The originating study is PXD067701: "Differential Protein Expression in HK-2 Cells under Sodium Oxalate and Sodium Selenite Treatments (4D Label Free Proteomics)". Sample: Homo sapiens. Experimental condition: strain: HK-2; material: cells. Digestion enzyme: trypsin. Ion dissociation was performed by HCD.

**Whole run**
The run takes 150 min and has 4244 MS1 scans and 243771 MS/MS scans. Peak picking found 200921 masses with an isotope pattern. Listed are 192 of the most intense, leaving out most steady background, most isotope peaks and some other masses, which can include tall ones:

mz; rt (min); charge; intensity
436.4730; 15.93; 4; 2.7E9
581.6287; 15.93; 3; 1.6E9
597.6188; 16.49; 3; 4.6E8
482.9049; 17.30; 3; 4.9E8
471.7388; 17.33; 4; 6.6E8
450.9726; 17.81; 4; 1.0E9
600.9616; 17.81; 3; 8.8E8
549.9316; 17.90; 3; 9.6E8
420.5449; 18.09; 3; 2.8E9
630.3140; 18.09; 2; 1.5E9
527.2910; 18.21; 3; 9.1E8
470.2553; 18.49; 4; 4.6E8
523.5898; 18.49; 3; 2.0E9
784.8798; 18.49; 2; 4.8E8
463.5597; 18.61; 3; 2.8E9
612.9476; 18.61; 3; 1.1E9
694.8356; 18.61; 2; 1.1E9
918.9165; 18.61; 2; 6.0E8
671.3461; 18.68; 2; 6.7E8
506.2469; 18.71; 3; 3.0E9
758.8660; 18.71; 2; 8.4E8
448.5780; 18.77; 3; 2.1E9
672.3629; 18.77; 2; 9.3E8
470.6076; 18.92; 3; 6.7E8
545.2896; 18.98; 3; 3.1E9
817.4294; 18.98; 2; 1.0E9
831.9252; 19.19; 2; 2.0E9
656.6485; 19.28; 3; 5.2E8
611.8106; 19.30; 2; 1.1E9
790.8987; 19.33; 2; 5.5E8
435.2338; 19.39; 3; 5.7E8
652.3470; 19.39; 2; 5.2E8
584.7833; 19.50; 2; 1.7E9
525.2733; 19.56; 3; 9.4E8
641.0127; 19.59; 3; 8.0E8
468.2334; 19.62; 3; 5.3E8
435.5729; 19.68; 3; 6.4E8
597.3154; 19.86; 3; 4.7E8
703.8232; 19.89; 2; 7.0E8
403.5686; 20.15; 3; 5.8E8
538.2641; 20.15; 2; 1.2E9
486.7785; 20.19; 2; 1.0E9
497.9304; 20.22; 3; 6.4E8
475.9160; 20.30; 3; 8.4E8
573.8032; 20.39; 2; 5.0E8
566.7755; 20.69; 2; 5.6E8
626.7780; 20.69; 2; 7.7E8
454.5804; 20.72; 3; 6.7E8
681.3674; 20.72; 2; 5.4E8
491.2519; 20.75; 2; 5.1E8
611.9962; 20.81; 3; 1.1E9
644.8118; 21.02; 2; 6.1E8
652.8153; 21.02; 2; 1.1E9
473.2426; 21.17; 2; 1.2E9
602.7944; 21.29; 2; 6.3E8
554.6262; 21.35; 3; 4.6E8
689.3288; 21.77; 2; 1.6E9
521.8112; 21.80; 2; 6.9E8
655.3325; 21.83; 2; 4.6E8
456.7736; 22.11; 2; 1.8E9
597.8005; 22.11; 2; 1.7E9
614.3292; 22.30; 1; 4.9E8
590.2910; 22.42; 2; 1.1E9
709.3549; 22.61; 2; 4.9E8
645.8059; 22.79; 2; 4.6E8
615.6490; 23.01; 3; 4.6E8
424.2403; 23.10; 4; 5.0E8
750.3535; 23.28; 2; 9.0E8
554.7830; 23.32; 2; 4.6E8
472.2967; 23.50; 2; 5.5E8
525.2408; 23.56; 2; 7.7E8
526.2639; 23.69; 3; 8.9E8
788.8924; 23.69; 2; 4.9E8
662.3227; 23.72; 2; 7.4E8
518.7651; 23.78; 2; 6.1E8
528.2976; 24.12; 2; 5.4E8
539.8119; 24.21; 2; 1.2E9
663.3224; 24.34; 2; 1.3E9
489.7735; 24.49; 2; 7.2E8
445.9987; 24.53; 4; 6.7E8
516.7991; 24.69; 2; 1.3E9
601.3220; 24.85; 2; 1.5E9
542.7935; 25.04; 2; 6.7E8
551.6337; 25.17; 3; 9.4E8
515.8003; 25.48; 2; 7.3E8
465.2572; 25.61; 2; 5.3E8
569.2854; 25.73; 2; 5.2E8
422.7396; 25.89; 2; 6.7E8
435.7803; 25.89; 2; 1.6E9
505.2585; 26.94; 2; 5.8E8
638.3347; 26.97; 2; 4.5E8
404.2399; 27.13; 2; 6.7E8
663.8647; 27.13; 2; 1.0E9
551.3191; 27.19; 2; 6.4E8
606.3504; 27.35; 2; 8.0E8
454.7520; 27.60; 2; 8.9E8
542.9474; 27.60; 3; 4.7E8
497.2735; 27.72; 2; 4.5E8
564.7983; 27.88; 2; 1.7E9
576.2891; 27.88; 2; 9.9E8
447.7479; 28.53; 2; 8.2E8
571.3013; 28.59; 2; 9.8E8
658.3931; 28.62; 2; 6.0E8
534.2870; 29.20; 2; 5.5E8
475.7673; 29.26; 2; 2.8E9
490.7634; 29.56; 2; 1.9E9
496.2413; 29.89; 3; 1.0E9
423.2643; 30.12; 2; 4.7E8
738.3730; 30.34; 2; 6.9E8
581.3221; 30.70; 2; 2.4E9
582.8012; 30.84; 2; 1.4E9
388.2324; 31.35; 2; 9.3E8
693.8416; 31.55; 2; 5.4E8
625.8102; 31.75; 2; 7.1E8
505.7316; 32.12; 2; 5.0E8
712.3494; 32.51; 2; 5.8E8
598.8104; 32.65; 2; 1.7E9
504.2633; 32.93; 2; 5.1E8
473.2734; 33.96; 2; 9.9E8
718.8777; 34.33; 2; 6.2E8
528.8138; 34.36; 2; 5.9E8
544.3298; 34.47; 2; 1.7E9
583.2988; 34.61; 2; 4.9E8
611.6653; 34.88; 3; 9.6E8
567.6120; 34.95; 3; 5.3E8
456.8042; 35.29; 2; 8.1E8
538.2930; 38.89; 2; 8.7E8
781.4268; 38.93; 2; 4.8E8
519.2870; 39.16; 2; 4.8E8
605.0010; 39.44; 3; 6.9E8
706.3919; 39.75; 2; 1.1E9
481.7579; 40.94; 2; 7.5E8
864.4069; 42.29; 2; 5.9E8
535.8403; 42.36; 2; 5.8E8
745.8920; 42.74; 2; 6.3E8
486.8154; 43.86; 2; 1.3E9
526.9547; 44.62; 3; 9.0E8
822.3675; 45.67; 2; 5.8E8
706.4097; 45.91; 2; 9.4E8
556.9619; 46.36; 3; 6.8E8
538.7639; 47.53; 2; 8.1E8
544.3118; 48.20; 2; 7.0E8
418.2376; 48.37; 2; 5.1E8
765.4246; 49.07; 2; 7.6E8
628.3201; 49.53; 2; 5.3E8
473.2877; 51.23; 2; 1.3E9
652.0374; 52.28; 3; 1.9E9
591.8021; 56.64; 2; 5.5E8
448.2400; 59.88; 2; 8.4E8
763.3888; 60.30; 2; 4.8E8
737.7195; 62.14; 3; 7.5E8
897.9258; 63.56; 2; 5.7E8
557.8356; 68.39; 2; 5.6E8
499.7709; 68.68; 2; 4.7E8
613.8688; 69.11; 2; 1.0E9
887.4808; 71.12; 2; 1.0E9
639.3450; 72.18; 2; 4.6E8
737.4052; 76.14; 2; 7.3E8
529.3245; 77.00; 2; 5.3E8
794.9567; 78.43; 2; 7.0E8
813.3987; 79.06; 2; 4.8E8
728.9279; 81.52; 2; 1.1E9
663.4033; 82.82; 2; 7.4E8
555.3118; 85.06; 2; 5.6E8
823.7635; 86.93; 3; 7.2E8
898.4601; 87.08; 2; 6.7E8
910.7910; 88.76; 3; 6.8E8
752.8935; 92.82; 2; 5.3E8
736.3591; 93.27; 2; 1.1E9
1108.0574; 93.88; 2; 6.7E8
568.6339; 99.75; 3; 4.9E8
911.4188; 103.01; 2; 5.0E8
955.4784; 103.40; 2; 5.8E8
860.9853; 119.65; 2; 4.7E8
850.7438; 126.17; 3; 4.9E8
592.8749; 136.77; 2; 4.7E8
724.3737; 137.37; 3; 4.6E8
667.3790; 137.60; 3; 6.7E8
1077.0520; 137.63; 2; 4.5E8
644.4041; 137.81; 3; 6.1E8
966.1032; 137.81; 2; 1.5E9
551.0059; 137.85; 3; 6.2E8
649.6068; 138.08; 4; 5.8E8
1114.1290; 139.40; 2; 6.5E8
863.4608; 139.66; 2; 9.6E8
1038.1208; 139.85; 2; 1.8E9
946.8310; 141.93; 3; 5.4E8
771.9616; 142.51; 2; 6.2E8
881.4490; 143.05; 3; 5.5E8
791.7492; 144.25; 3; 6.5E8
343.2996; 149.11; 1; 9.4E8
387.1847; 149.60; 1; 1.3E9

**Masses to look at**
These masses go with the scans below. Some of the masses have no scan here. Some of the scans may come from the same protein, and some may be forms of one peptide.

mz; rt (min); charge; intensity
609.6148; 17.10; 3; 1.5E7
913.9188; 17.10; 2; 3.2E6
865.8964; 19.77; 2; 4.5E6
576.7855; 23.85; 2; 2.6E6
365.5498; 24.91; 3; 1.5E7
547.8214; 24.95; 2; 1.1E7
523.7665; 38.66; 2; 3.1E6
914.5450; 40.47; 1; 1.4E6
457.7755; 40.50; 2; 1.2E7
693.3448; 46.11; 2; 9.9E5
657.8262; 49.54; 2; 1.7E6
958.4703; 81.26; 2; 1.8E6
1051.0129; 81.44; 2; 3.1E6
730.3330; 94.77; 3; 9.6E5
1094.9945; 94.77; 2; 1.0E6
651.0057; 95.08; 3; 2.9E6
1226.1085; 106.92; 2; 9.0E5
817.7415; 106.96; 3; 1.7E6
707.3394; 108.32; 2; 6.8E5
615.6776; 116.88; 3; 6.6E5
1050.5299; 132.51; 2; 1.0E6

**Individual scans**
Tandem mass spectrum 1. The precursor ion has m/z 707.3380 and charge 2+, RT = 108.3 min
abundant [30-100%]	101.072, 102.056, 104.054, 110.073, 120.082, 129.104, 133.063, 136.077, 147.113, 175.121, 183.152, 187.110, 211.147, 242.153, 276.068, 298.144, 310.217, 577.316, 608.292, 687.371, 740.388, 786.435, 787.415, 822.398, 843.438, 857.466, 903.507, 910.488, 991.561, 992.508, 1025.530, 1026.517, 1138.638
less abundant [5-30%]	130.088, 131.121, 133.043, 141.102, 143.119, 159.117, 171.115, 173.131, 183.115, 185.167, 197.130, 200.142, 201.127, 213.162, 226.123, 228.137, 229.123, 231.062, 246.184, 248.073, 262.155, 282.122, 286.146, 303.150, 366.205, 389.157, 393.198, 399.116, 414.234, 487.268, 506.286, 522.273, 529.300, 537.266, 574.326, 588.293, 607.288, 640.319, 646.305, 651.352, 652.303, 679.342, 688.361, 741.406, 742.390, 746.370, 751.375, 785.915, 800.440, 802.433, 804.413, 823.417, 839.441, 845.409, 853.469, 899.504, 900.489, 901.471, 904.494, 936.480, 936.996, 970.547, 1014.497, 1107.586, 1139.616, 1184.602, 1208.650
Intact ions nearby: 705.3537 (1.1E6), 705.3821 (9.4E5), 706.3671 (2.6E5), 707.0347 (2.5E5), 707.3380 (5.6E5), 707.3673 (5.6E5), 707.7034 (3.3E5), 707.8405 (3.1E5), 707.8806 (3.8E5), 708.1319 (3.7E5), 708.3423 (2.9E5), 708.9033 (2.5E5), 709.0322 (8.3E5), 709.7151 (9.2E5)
Assigned peaks:
mz,ion
104.054,M immonium
133.043,C(cam) immonium
136.077,Y immonium
175.121,y(1)
248.073,a(2)
262.155,y(2)
276.068,b(2)
389.157,b(3)
393.198,y(3)
506.286,y(4)
577.316,y(5)
740.388,y(6)
853.469,y(7)
910.488,y(8)
1025.530,y(9)
Assignment: DC(cam)LDGLYALMSR 99%

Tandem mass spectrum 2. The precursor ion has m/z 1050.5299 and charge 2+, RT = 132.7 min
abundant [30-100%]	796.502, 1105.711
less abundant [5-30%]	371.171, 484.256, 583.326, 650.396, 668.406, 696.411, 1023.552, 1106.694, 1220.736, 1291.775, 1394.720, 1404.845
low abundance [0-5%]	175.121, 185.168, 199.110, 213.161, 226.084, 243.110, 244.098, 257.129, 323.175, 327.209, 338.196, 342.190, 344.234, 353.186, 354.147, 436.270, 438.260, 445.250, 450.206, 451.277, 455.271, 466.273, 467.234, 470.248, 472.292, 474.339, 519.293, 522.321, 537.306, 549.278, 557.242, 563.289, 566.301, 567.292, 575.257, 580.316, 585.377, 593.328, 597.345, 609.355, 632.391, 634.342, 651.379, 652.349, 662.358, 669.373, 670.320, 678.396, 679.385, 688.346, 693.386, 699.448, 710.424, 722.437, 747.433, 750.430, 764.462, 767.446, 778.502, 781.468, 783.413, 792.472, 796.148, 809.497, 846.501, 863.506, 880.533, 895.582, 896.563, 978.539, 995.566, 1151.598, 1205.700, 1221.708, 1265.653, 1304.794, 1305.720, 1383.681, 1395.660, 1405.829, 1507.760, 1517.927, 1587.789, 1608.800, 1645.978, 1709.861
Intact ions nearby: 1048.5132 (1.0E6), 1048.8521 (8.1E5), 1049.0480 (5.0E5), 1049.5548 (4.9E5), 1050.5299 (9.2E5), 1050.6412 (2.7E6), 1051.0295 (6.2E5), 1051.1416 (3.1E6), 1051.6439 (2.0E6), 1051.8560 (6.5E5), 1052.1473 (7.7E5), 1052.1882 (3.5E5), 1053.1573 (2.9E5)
Assigned peaks:
mz,ion
175.121,y(1)
226.084,b(3)-H2O
575.257,b(6)-H2O
1023.552,y(8)
1151.598,y(9)
1265.653,y(10)
1507.760,y(12)
1608.800,y(13)
1709.861,y(14)
Assignment: GGEFTTIENQPWFAAIYR 55%; alternatively something else 45%

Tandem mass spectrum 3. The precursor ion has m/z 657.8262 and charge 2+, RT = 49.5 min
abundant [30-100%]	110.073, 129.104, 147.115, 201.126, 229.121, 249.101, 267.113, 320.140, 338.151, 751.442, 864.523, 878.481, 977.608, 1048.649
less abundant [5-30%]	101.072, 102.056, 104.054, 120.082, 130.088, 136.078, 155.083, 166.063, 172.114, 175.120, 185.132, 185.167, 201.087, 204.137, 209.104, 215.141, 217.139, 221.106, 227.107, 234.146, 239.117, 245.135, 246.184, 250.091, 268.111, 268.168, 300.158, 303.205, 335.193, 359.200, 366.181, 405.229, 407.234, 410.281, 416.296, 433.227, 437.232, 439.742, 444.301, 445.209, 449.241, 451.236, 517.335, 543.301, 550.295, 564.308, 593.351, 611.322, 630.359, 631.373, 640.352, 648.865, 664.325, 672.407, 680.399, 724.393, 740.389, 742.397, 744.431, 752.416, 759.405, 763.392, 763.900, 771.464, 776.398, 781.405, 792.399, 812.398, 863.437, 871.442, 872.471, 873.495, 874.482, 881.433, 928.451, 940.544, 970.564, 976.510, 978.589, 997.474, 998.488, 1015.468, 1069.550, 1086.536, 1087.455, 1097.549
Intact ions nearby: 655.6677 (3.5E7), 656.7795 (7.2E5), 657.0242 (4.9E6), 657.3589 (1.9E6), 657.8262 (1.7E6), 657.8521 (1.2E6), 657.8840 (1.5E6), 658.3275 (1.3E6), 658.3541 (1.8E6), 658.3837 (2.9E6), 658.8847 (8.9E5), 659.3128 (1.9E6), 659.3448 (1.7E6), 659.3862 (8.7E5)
Assigned peaks:
mz,ion
102.056,E immonium
104.054,M immonium
129.104,y(1)-H2O
130.088,y(1)-NH3
136.078,Y immonium
147.115,y(1)
201.126,a(2)
229.121,b(2)
300.158,b(3)
335.193,y(3)
740.389,y(6)
871.442,y(7)
928.451,y(8)
997.474,y(9)-H2O
1015.468,y(9)
1086.536,y(10)
Assignment: DIASGMEYLSTK 80%; alternatively something else 20%

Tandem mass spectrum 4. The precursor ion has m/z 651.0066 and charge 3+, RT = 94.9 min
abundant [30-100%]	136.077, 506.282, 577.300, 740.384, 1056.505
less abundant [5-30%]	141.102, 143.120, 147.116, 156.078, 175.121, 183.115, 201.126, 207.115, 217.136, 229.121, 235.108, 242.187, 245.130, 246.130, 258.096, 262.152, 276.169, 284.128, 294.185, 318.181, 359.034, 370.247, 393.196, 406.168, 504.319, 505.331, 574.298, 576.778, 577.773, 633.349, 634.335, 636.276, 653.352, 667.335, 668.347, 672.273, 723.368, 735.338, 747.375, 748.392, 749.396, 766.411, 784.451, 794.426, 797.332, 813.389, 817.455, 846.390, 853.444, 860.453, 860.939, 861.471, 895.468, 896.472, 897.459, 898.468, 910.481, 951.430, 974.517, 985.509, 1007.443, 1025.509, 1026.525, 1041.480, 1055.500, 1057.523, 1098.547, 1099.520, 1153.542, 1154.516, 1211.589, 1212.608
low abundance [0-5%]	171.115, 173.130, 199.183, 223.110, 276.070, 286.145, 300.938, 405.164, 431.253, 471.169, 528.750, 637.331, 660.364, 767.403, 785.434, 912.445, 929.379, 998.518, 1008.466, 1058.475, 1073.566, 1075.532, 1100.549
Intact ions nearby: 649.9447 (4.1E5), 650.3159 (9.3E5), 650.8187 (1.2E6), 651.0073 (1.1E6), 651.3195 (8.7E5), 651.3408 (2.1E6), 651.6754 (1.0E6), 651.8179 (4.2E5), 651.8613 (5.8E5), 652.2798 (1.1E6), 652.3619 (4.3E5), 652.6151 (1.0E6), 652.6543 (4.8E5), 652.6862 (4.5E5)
Against scan 1, the neutral mass is about 537.34 Da heavier. Recurring here: that scan's y(1), y(2), y(3), y(4), y(6), y(8) and y(9). Shifted by that mass: that scan's b(2) to 813.389 (b(7) here).
Assigned peaks:
mz,ion
136.077,Y immonium
175.121,y(1)
242.187,b(2)
245.130,y(4)-NH3²⁺
262.152,y(2)
318.181,b(6)-H2O²⁺
370.247,b(3)
393.196,y(3)
506.282,y(4)
653.352,b(6)
672.273,int. PADC(cam)LD
723.368,b(13)²⁺
740.384,y(6)
813.389,b(7)
846.390,y(15)-H2O²⁺
853.444,y(7)
910.481,y(8)
1008.466,y(9)-NH3
1025.509,y(9)
1098.547,b(10)
1211.589,b(11)
Assignment: LKQPADC(cam)LDGLYALMSR 99%

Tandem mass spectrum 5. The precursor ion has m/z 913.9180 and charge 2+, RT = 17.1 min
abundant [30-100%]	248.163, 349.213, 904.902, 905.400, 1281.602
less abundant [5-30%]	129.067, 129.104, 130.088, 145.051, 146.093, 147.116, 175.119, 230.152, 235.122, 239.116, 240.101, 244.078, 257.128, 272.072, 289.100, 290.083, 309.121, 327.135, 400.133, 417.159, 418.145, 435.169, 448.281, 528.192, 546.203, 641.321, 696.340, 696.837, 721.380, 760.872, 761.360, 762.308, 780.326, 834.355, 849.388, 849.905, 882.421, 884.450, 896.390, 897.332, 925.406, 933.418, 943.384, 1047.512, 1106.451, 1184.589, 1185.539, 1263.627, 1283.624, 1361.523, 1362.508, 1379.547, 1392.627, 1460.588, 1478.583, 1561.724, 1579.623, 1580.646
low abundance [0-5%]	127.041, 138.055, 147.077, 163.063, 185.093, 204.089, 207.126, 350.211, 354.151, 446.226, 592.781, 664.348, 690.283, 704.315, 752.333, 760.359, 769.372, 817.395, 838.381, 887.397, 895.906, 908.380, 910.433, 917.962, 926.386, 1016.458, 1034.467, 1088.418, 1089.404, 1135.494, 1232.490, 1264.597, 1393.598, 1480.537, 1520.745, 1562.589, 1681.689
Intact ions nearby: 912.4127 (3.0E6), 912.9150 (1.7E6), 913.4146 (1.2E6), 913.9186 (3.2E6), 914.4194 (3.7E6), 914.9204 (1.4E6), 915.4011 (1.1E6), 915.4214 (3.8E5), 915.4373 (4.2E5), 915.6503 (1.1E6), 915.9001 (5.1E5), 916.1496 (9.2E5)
Assigned peaks:
mz,ion
129.104,y(1)-H2O
130.088,y(1)-NH3
147.116,y(1)
207.126,int. PH-CO
230.152,y(2)-H2O
235.122,int. PH
248.163,y(2)
257.128,int. QQ
272.072,b(2)-H2O
289.100,int. C(cam)Q
290.083,b(2)
327.135,int. YY
349.213,y(3)
400.133,b(3)-H2O
417.159,int. C(cam)QQ
418.145,b(3)
448.281,y(4)
528.192,b(4)-H2O
546.203,b(4)
592.781,y(10)²⁺
641.321,y(11)²⁺
664.348,y(6)
690.283,b(11)²⁺
696.340,y(12)-H2O²⁺
696.837,y(12)-NH3²⁺
721.380,y(7)
760.359,y(13)-H2O²⁺
760.872,y(13)-NH3²⁺
762.308,b(6)-H2O
769.372,y(13)²⁺
780.326,b(6)
849.388,y(14)²⁺
884.450,y(8)
904.902,precursor-H2O²⁺
905.400,precursor-NH3²⁺
943.384,b(7)
1047.512,y(9)
1088.418,b(8)-H2O
1089.404,b(8)-NH3
1106.451,b(8)
1184.589,y(10)
1232.490,b(10)-H2O
1263.627,y(11)-H2O
1264.597,y(11)-NH3
1281.602,y(11)
1361.523,b(11)-H2O
1362.508,b(11)-NH3
1379.547,b(11)
1460.588,b(12)-H2O
1520.745,y(13)-NH3
Assignment: EC(cam)QQPHYYGSEVTTK 99%

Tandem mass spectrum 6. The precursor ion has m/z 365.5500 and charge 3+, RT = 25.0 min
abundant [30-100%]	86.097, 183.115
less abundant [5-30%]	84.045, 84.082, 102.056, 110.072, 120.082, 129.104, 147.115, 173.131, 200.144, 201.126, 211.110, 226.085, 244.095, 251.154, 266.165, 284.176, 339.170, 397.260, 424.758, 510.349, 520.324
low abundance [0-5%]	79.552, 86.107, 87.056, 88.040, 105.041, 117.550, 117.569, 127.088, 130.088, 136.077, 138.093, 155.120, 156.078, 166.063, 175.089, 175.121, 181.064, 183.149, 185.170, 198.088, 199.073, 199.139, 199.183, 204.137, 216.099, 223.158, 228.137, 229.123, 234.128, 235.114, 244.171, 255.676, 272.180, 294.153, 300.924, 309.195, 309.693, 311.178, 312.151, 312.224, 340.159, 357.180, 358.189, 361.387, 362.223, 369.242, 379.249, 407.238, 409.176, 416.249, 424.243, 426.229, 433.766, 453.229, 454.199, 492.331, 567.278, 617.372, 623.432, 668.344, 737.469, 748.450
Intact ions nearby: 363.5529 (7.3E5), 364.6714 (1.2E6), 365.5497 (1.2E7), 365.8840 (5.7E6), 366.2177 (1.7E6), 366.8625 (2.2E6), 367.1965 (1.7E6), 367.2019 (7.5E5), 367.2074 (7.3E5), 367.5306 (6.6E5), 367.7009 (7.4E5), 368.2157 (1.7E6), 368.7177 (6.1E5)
Assigned peaks:
mz,ion
84.045,E-H2O immonium
84.082,K-NH3 immonium
86.097,L/I immonium
87.056,N immonium
102.056,a(1)
110.072,H immonium
129.104,y(1)-H2O
130.088,y(1)-NH3
147.115,y(1)
200.144,int. NL-CO
201.126,a(2)
211.110,b(2)-H2O
216.099,int. EN-CO
223.158,int. LH-CO
226.085,int. EN-H2O
228.137,int. NL
229.123,b(2)
244.095,int. EN
251.154,int. LH
255.676,y(4)²⁺
266.165,y(2)-H2O
284.176,y(2)
312.224,y(5)²⁺
339.170,int. ENL-H2O
340.159,b(3)-H2O
357.180,int. ENL
369.242,y(6)²⁺
379.249,y(3)-H2O
397.260,y(3)
424.758,y(7)-H2O²⁺
433.766,y(7)²⁺
454.199,b(4)-H2O
510.349,y(4)
567.278,b(5)-H2O
623.432,y(5)
737.469,y(6)
Assignment: EVENLILHK 99%

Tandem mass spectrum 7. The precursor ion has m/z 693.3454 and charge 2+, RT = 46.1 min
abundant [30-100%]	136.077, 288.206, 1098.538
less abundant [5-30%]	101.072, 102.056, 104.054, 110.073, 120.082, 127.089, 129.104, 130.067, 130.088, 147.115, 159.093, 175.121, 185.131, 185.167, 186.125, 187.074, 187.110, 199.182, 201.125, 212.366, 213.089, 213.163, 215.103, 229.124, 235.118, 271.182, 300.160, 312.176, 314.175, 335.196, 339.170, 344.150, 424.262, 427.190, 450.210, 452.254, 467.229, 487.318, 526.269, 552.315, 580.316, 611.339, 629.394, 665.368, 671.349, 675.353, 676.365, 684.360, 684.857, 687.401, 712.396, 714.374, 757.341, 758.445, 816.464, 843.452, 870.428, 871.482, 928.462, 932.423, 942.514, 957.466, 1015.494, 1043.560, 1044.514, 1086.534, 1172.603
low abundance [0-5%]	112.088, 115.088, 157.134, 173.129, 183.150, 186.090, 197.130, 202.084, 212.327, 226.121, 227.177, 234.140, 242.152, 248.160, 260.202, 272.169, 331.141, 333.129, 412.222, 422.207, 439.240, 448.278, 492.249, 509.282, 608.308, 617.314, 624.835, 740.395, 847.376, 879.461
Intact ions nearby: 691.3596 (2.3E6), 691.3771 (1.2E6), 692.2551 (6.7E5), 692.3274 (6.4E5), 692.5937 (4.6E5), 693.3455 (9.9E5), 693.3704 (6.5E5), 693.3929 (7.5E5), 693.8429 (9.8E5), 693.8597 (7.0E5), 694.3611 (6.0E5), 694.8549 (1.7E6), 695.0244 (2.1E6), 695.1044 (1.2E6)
Assigned peaks:
mz,ion
102.056,E immonium
104.054,M immonium
129.104,y(1)-H2O
130.088,y(1)-NH3
136.077,Y immonium
147.115,y(1)
187.074,b(2)
248.160,y(2)
272.169,a(3)
300.160,b(3)
335.196,y(3)
448.278,y(4)
611.339,y(5)
740.395,y(6)
757.341,b(8)-H2O
928.462,y(8)
1015.494,y(9)
1086.534,y(10)
Assignment: ADIASGMEYLSTK 99%

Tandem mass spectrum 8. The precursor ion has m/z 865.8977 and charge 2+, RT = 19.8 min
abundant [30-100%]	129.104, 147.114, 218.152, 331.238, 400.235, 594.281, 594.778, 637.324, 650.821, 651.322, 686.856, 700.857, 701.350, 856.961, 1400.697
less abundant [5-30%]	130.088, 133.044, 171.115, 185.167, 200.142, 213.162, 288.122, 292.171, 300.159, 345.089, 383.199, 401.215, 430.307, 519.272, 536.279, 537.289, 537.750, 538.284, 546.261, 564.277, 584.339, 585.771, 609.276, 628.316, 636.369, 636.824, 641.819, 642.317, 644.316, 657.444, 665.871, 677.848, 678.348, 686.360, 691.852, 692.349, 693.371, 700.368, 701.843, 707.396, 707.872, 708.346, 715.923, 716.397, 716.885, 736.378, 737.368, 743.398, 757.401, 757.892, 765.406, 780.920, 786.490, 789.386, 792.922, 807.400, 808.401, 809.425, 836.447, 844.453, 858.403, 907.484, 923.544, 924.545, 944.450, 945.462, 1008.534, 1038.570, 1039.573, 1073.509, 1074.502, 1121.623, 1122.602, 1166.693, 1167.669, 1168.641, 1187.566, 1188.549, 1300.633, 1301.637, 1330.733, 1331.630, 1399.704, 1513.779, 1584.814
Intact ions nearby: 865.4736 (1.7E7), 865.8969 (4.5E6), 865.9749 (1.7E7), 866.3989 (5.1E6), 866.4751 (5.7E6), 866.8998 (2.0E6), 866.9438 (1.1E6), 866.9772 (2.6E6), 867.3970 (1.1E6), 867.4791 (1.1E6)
Assigned peaks:
mz,ion
133.044,C(cam) immonium
345.089,b(3)-H2O
400.235,y(4)
537.289,y(5)
636.369,y(6)
765.406,y(7)
836.447,y(8)
907.484,y(9)
1008.534,y(10)
1121.623,y(11)
Assignment: DSC(cam)SC(cam)LTAAEVHPAGR 90%
Apparently also in the isolation window: LGETYKDHENIVIAK/2 at m/z 865.47, with y(1) 147.114, b(2) 171.115, y(2) 218.152, b(3) 300.159, y(3) 331.238, y(4) 430.307, b(5) 564.277, b(7) 807.400, y(8) 923.544, y(9) 1038.570, b(9) 1073.509, b(11) 1300.633, b(12) 1399.704

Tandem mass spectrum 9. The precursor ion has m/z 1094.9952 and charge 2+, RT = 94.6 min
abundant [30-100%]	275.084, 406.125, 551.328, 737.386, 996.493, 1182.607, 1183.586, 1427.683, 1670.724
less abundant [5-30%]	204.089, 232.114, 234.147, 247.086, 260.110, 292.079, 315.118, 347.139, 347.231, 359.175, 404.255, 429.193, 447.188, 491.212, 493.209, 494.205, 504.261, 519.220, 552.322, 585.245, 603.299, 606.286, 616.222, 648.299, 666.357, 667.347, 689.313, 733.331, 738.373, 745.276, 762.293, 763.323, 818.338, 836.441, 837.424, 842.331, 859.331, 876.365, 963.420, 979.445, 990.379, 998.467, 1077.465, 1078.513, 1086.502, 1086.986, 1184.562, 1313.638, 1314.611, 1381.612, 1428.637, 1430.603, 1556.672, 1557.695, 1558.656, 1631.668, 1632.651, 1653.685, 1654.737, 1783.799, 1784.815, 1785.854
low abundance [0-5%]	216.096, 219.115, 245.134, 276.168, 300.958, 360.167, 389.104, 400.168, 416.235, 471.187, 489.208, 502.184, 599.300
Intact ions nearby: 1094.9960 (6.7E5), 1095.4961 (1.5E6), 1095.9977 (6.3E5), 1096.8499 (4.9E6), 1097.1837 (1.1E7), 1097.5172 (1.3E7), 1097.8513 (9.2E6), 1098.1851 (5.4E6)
Assigned peaks:
mz,ion
232.114,int. VC(cam)-CO
234.147,y(2)
245.134,int. ML
247.086,a(2)
260.110,int. VC(cam)
275.084,b(2)
292.079,int. C(cam)M
347.139,int. SVC(cam)
347.231,y(3)
359.175,int. MLN
389.104,b(3)-NH3
404.255,y(4)
406.125,b(3)
502.184,b(4)-NH3
551.328,y(5)
616.222,b(5)-NH3
666.357,y(6)
737.386,y(7)
745.276,b(6)-NH3
762.293,b(6)
996.493,y(9)
1182.607,y(11)
1313.638,y(12)
1427.683,y(13)
Assignment: NC(cam)MLNENMSVC(cam)VADFGLSK 99%

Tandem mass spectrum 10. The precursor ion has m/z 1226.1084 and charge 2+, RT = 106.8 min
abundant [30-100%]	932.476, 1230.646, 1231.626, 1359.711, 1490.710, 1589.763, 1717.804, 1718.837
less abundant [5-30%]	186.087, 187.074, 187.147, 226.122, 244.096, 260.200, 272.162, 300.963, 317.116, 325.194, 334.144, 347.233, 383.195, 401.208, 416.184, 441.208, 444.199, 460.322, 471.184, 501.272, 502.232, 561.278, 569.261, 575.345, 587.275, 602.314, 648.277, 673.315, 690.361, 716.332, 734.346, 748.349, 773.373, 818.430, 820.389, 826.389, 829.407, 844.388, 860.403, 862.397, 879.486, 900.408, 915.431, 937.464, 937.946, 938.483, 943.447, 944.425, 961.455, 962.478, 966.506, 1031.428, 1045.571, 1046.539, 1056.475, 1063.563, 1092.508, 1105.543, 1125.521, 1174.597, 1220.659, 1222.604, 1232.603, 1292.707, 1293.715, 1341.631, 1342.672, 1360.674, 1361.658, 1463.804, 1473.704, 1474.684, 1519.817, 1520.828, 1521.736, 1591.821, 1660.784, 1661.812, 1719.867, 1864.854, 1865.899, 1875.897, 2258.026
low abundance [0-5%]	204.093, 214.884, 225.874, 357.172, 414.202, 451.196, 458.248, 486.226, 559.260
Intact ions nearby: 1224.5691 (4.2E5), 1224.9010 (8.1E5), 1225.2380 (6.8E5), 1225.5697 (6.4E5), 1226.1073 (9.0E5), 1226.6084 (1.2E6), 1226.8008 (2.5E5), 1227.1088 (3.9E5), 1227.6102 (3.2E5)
Assigned peaks:
mz,ion
187.147,a(2)
244.096,int. GEG
260.200,y(2)
272.162,b(3)
334.144,int. GEF
383.195,b(4)-H2O
401.208,b(4)
460.322,y(4)
569.261,b(6)-H2O
575.345,y(5)
587.275,b(6)
690.361,y(6)
716.332,b(7)-H2O
734.346,b(7)
818.430,y(7)
844.388,b(9)-H2O
862.397,b(9)
915.431,y(8)-NH3
932.476,y(8)
943.447,b(10)-H2O
961.455,b(10)
1045.571,y(9)
1092.508,b(11)
1230.646,y(11)
1342.672,y(12)-NH3
1359.711,y(12)
1473.704,y(13)-NH3
1490.710,y(13)
1589.763,y(14)
Assignment: TLGEGEFGAVMEGQLNQDDSILK 99%

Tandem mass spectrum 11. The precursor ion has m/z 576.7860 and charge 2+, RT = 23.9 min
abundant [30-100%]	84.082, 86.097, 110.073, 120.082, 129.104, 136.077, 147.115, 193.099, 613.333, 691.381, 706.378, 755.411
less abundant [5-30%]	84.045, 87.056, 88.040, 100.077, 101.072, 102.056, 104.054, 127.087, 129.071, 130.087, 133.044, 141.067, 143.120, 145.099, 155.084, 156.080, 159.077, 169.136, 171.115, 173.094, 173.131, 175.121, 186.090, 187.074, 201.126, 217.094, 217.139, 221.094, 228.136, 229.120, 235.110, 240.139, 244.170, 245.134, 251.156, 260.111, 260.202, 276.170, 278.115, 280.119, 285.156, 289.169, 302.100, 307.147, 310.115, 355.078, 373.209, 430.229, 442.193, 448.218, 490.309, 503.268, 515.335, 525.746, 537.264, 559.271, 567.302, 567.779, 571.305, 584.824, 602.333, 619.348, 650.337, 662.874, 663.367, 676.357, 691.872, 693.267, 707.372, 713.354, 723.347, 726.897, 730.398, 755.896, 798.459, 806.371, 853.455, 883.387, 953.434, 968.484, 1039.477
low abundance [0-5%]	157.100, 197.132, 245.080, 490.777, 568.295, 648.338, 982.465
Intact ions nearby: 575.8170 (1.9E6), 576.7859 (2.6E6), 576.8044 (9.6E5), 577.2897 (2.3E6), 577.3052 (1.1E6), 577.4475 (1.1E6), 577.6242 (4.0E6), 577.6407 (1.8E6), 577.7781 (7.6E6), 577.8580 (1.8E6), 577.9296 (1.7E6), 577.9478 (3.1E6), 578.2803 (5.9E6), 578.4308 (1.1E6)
Assigned peaks:
mz,ion
84.045,E-H2O immonium
86.097,L/I immonium
101.072,Q immonium
102.056,E immonium
120.082,F immonium
133.044,C(cam) immonium
143.120,a(2)
171.115,b(2)
175.121,y(1)
442.193,y(7)²⁺
448.218,y(4)
559.271,b(5)-H2O
567.779,precursor-H2O²⁺
723.347,y(6)
883.387,y(7)
982.465,y(8)
1039.477,y(9)
Assignment: IGVC(cam)FQGSER 80%; alternatively something else 20%

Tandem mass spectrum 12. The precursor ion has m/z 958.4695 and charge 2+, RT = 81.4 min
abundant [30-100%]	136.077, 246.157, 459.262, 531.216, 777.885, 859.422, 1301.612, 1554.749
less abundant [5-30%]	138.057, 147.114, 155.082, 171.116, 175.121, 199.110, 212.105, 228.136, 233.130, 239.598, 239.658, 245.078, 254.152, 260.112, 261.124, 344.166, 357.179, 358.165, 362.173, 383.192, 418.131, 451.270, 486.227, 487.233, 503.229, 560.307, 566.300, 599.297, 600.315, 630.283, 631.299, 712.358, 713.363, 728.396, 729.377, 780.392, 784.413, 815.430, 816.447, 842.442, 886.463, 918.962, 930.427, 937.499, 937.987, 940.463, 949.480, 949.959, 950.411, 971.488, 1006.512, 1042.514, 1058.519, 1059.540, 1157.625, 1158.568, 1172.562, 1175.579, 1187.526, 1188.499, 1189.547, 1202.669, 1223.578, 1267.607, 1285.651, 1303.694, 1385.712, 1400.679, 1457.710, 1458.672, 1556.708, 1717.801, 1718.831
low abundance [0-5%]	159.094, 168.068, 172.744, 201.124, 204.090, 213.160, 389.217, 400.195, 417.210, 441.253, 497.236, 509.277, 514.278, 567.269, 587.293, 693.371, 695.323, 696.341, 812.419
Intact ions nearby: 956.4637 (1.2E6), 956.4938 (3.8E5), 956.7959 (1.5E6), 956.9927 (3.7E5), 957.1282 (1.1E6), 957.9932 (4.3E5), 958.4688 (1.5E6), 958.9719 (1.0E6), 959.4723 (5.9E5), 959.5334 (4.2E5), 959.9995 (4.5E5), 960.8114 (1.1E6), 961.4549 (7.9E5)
Assigned peaks:
mz,ion
136.077,Y immonium
155.082,int. PG
171.116,a(2)
175.121,y(1)
199.110,b(2)
233.130,int. PY-CO
254.152,int. PGV
261.124,int. PY
344.166,b(3)-H2O
362.173,b(3)
451.270,y(3)
497.236,int. PGVEN
566.300,y(4)
729.377,y(5)
777.885,y(13)²⁺
842.442,y(6)
859.422,y(14)²⁺
949.959,precursor-NH3²⁺
971.488,y(7)
1058.519,y(8)
1172.562,y(9)
1301.612,y(10)
1400.679,y(11)
1457.710,y(12)
1554.749,y(13)
1717.801,y(14)
Assignment: TPYPGVENSEIYDYLR 99%

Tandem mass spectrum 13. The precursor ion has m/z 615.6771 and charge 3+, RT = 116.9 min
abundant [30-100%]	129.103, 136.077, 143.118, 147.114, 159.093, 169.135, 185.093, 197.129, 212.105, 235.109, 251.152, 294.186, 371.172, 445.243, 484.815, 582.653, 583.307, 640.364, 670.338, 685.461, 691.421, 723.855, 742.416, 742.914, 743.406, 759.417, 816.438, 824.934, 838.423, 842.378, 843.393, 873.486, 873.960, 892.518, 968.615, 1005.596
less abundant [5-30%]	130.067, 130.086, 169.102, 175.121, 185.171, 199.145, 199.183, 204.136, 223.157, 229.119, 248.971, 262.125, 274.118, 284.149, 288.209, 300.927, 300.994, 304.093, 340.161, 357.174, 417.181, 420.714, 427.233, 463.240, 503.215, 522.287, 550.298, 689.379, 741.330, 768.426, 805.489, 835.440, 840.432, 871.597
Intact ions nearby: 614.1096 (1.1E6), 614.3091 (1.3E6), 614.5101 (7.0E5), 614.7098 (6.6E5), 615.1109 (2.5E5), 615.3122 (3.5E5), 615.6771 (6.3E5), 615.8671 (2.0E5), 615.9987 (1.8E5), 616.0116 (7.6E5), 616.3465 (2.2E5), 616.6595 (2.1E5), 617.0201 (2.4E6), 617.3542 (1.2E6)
Assigned peaks:
mz,ion
129.103,y(1)-H2O
130.086,y(1)-NH3
136.077,Y immonium
147.114,y(1)
169.135,a(2)
197.129,b(2)
204.136,y(3)²⁺
294.186,y(2)
340.161,int. PNQ
522.287,y(4)
550.298,y(14)³⁺
741.330,int. PNQYTH
759.417,y(13)-NH3²⁺
805.489,y(7)
816.438,y(14)-NH3²⁺
824.934,y(14)²⁺
892.518,y(8)
1005.596,y(9)
Assignment: VPNQYTHLSGLLDIFK 99%

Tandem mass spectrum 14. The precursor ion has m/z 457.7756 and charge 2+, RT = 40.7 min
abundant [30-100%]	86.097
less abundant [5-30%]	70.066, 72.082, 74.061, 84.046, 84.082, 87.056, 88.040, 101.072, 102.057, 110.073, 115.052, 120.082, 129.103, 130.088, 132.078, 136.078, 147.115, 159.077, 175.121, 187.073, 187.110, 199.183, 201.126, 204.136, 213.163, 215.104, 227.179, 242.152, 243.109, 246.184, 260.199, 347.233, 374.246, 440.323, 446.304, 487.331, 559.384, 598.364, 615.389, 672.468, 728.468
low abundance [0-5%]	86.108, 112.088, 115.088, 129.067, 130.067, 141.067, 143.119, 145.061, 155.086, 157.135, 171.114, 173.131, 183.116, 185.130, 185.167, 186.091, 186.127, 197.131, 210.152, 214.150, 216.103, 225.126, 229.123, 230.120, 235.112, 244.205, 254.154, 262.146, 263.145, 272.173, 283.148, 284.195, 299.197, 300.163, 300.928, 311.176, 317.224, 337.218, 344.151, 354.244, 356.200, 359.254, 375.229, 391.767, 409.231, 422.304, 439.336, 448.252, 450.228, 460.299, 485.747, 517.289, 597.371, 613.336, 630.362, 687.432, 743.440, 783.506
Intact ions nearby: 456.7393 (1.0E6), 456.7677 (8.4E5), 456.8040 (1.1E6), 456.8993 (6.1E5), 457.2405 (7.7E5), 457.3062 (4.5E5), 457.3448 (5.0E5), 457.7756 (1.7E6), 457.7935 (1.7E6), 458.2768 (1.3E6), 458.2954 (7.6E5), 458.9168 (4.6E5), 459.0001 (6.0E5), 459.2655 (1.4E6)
Assigned peaks:
mz,ion
84.046,Q-NH3 immonium
84.082,K-NH3 immonium
86.097,L/I immonium
88.040,a(1)
101.072,Q immonium
129.103,y(1)-H2O
130.088,y(1)-NH3
147.115,y(1)
159.077,a(2)
186.127,y(2)-H2O
187.073,b(2)
187.110,y(2)-NH3
204.136,y(2)
300.163,b(3)
317.224,y(3)
374.246,y(4)
487.331,y(5)
598.364,y(6)-NH3
615.389,y(6)
728.468,y(7)
Assignment: DALQLGLGK 99%

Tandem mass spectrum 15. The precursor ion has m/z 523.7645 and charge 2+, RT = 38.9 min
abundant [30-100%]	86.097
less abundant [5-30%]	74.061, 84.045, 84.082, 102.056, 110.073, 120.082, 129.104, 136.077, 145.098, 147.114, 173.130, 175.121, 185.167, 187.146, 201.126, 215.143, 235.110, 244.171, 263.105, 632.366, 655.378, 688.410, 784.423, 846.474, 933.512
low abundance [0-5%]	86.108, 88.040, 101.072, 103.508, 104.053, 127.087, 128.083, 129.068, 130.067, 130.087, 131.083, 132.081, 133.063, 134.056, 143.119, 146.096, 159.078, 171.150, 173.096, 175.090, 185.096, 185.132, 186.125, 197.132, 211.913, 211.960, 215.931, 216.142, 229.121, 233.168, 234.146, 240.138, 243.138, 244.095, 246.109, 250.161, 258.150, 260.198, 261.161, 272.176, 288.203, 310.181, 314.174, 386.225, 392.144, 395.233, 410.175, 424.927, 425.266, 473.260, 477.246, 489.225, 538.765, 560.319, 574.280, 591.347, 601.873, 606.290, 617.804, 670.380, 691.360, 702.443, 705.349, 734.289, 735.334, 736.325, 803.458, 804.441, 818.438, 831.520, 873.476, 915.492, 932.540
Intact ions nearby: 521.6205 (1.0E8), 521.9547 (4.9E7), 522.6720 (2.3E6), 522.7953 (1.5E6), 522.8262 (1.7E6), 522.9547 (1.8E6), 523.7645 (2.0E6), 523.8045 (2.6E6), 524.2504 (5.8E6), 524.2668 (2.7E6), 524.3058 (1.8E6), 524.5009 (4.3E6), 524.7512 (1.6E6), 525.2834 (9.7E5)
Assigned peaks:
mz,ion
84.045,E-H2O immonium
86.097,L/I immonium
88.040,a(1)
102.056,E immonium
104.053,M immonium
110.073,H immonium
120.082,F immonium
175.121,y(1)
235.110,a(2)
263.105,b(2)
288.203,y(2)
392.144,b(3)
425.266,y(3)
655.378,y(5)
784.423,y(6)
Assignment: DFEMVHLR 35%; alternatively something else 65%

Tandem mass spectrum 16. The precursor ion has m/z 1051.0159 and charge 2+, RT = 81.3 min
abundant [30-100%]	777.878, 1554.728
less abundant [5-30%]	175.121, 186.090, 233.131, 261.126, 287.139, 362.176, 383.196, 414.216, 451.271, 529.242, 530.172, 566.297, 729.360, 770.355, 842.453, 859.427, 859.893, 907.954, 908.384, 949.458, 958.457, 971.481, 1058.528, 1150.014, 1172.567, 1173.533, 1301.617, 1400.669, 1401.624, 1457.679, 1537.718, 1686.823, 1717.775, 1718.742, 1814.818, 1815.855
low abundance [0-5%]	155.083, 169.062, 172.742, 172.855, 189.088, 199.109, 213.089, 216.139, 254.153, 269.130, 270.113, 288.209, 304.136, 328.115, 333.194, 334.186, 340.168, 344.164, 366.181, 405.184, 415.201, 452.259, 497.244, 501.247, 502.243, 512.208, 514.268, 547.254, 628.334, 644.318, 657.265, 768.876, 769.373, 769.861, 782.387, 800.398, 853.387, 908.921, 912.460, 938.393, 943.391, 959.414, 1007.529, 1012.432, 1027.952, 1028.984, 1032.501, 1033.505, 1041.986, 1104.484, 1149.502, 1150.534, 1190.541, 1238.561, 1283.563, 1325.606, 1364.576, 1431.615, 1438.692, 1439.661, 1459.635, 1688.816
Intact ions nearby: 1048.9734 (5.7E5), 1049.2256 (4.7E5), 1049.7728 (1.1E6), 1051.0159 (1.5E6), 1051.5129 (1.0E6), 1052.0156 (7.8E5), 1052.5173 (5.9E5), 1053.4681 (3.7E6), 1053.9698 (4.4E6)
Against scan 12, the neutral mass is about 185.09 Da heavier. The peaks in common include scan 12's y(9), y(10), y(11), y(12), y(13), y(13)²⁺, y(14) and y(14)²⁺. Moved by the same mass: that scan's b(3) to 547.254 (b(5) here).
Assigned peaks:
mz,ion
155.083,int. PG
169.062,b(2)-NH3
175.121,y(1)
186.090,b(2)
199.109,int. TP
233.131,int. PY-CO
254.153,int. PGV
261.126,int. PY
269.130,b(3)-H2O
270.113,b(3)-NH3
287.139,b(3)
288.209,y(2)
366.181,b(4)-H2O
383.196,int. PGVE
415.201,int. PYPG
451.271,y(3)
514.268,int. PYPGV
529.242,b(5)-H2O
547.254,b(5)
566.297,y(4)
644.318,b(6)
729.360,y(5)
768.876,y(13)-H2O²⁺
769.373,y(13)-NH3²⁺
777.878,y(13)²⁺
782.387,b(8)-H2O
800.398,b(8)
842.453,y(6)
859.427,y(14)²⁺
907.954,y(15)²⁺
949.458,y(16)-H2O²⁺
958.457,y(16)²⁺
971.481,y(7)
1041.986,precursor-H2O²⁺
1058.528,y(8)
1172.567,y(9)
1301.617,y(10)
1400.669,y(11)
1439.661,y(12)-H2O
1457.679,y(12)
1537.718,y(13)-NH3
1554.728,y(13)
1717.775,y(14)
Assignment: GQTPYPGVENSEIYDYLR 99%

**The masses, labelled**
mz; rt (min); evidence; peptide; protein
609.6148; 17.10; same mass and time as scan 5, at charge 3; EC(cam)QQPHYYGSEVTTK; PLAU
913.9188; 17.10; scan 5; EC(cam)QQPHYYGSEVTTK; PLAU
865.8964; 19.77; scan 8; DSC(cam)SC(cam)LTAAEVHPAGR; AXL
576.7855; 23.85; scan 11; IGVC(cam)FQGSER (uncertain); AXL, if the peptide is right
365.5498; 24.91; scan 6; EVENLILHK; PLAU
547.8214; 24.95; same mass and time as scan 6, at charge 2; EVENLILHK; PLAU
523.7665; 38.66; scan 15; DFEMVHLR (only a guess); RAB3GAP1, if the peptide is right
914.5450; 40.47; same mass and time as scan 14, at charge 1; DALQLGLGK; PLAU
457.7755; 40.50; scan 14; DALQLGLGK; PLAU
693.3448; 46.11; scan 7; ADIASGMEYLSTK; AXL
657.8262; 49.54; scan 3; DIASGMEYLSTK (uncertain); AXL, if the peptide is right
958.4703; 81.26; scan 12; TPYPGVENSEIYDYLR; AXL
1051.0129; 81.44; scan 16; GQTPYPGVENSEIYDYLR; AXL
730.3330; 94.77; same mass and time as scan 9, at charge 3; NC(cam)MLNENMSVC(cam)VADFGLSK; AXL
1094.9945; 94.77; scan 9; NC(cam)MLNENMSVC(cam)VADFGLSK; AXL
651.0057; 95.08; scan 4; LKQPADC(cam)LDGLYALMSR; AXL
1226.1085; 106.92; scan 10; TLGEGEFGAVMEGQLNQDDSILK; AXL
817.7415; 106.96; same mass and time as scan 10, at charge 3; TLGEGEFGAVMEGQLNQDDSILK; AXL
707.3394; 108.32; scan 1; DC(cam)LDGLYALMSR; AXL
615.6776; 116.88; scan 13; VPNQYTHLSGLLDIFK; RAB3GAP1
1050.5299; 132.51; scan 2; GGEFTTIENQPWFAAIYR (uncertain); PLAU, if the peptide is right

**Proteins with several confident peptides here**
- Scans 1, 4, 7, 8, 9, 10, 12 and 16: 8 peptides of Tyrosine-protein kinase receptor UFO (AXL, P30530). These scans cover residues 541-563, 654-666, 677-695, 746-763, 768-784 and 850-865 of its 894 residues. Scans 3 and 11 may belong here too.
- Scans 5, 6 and 14: 3 peptides of Urokinase-type plasminogen activator (PLAU, P00749). These scans cover residues 110-118, 255-263 and 344-358 of its 431 residues. Scan 2 may belong here too.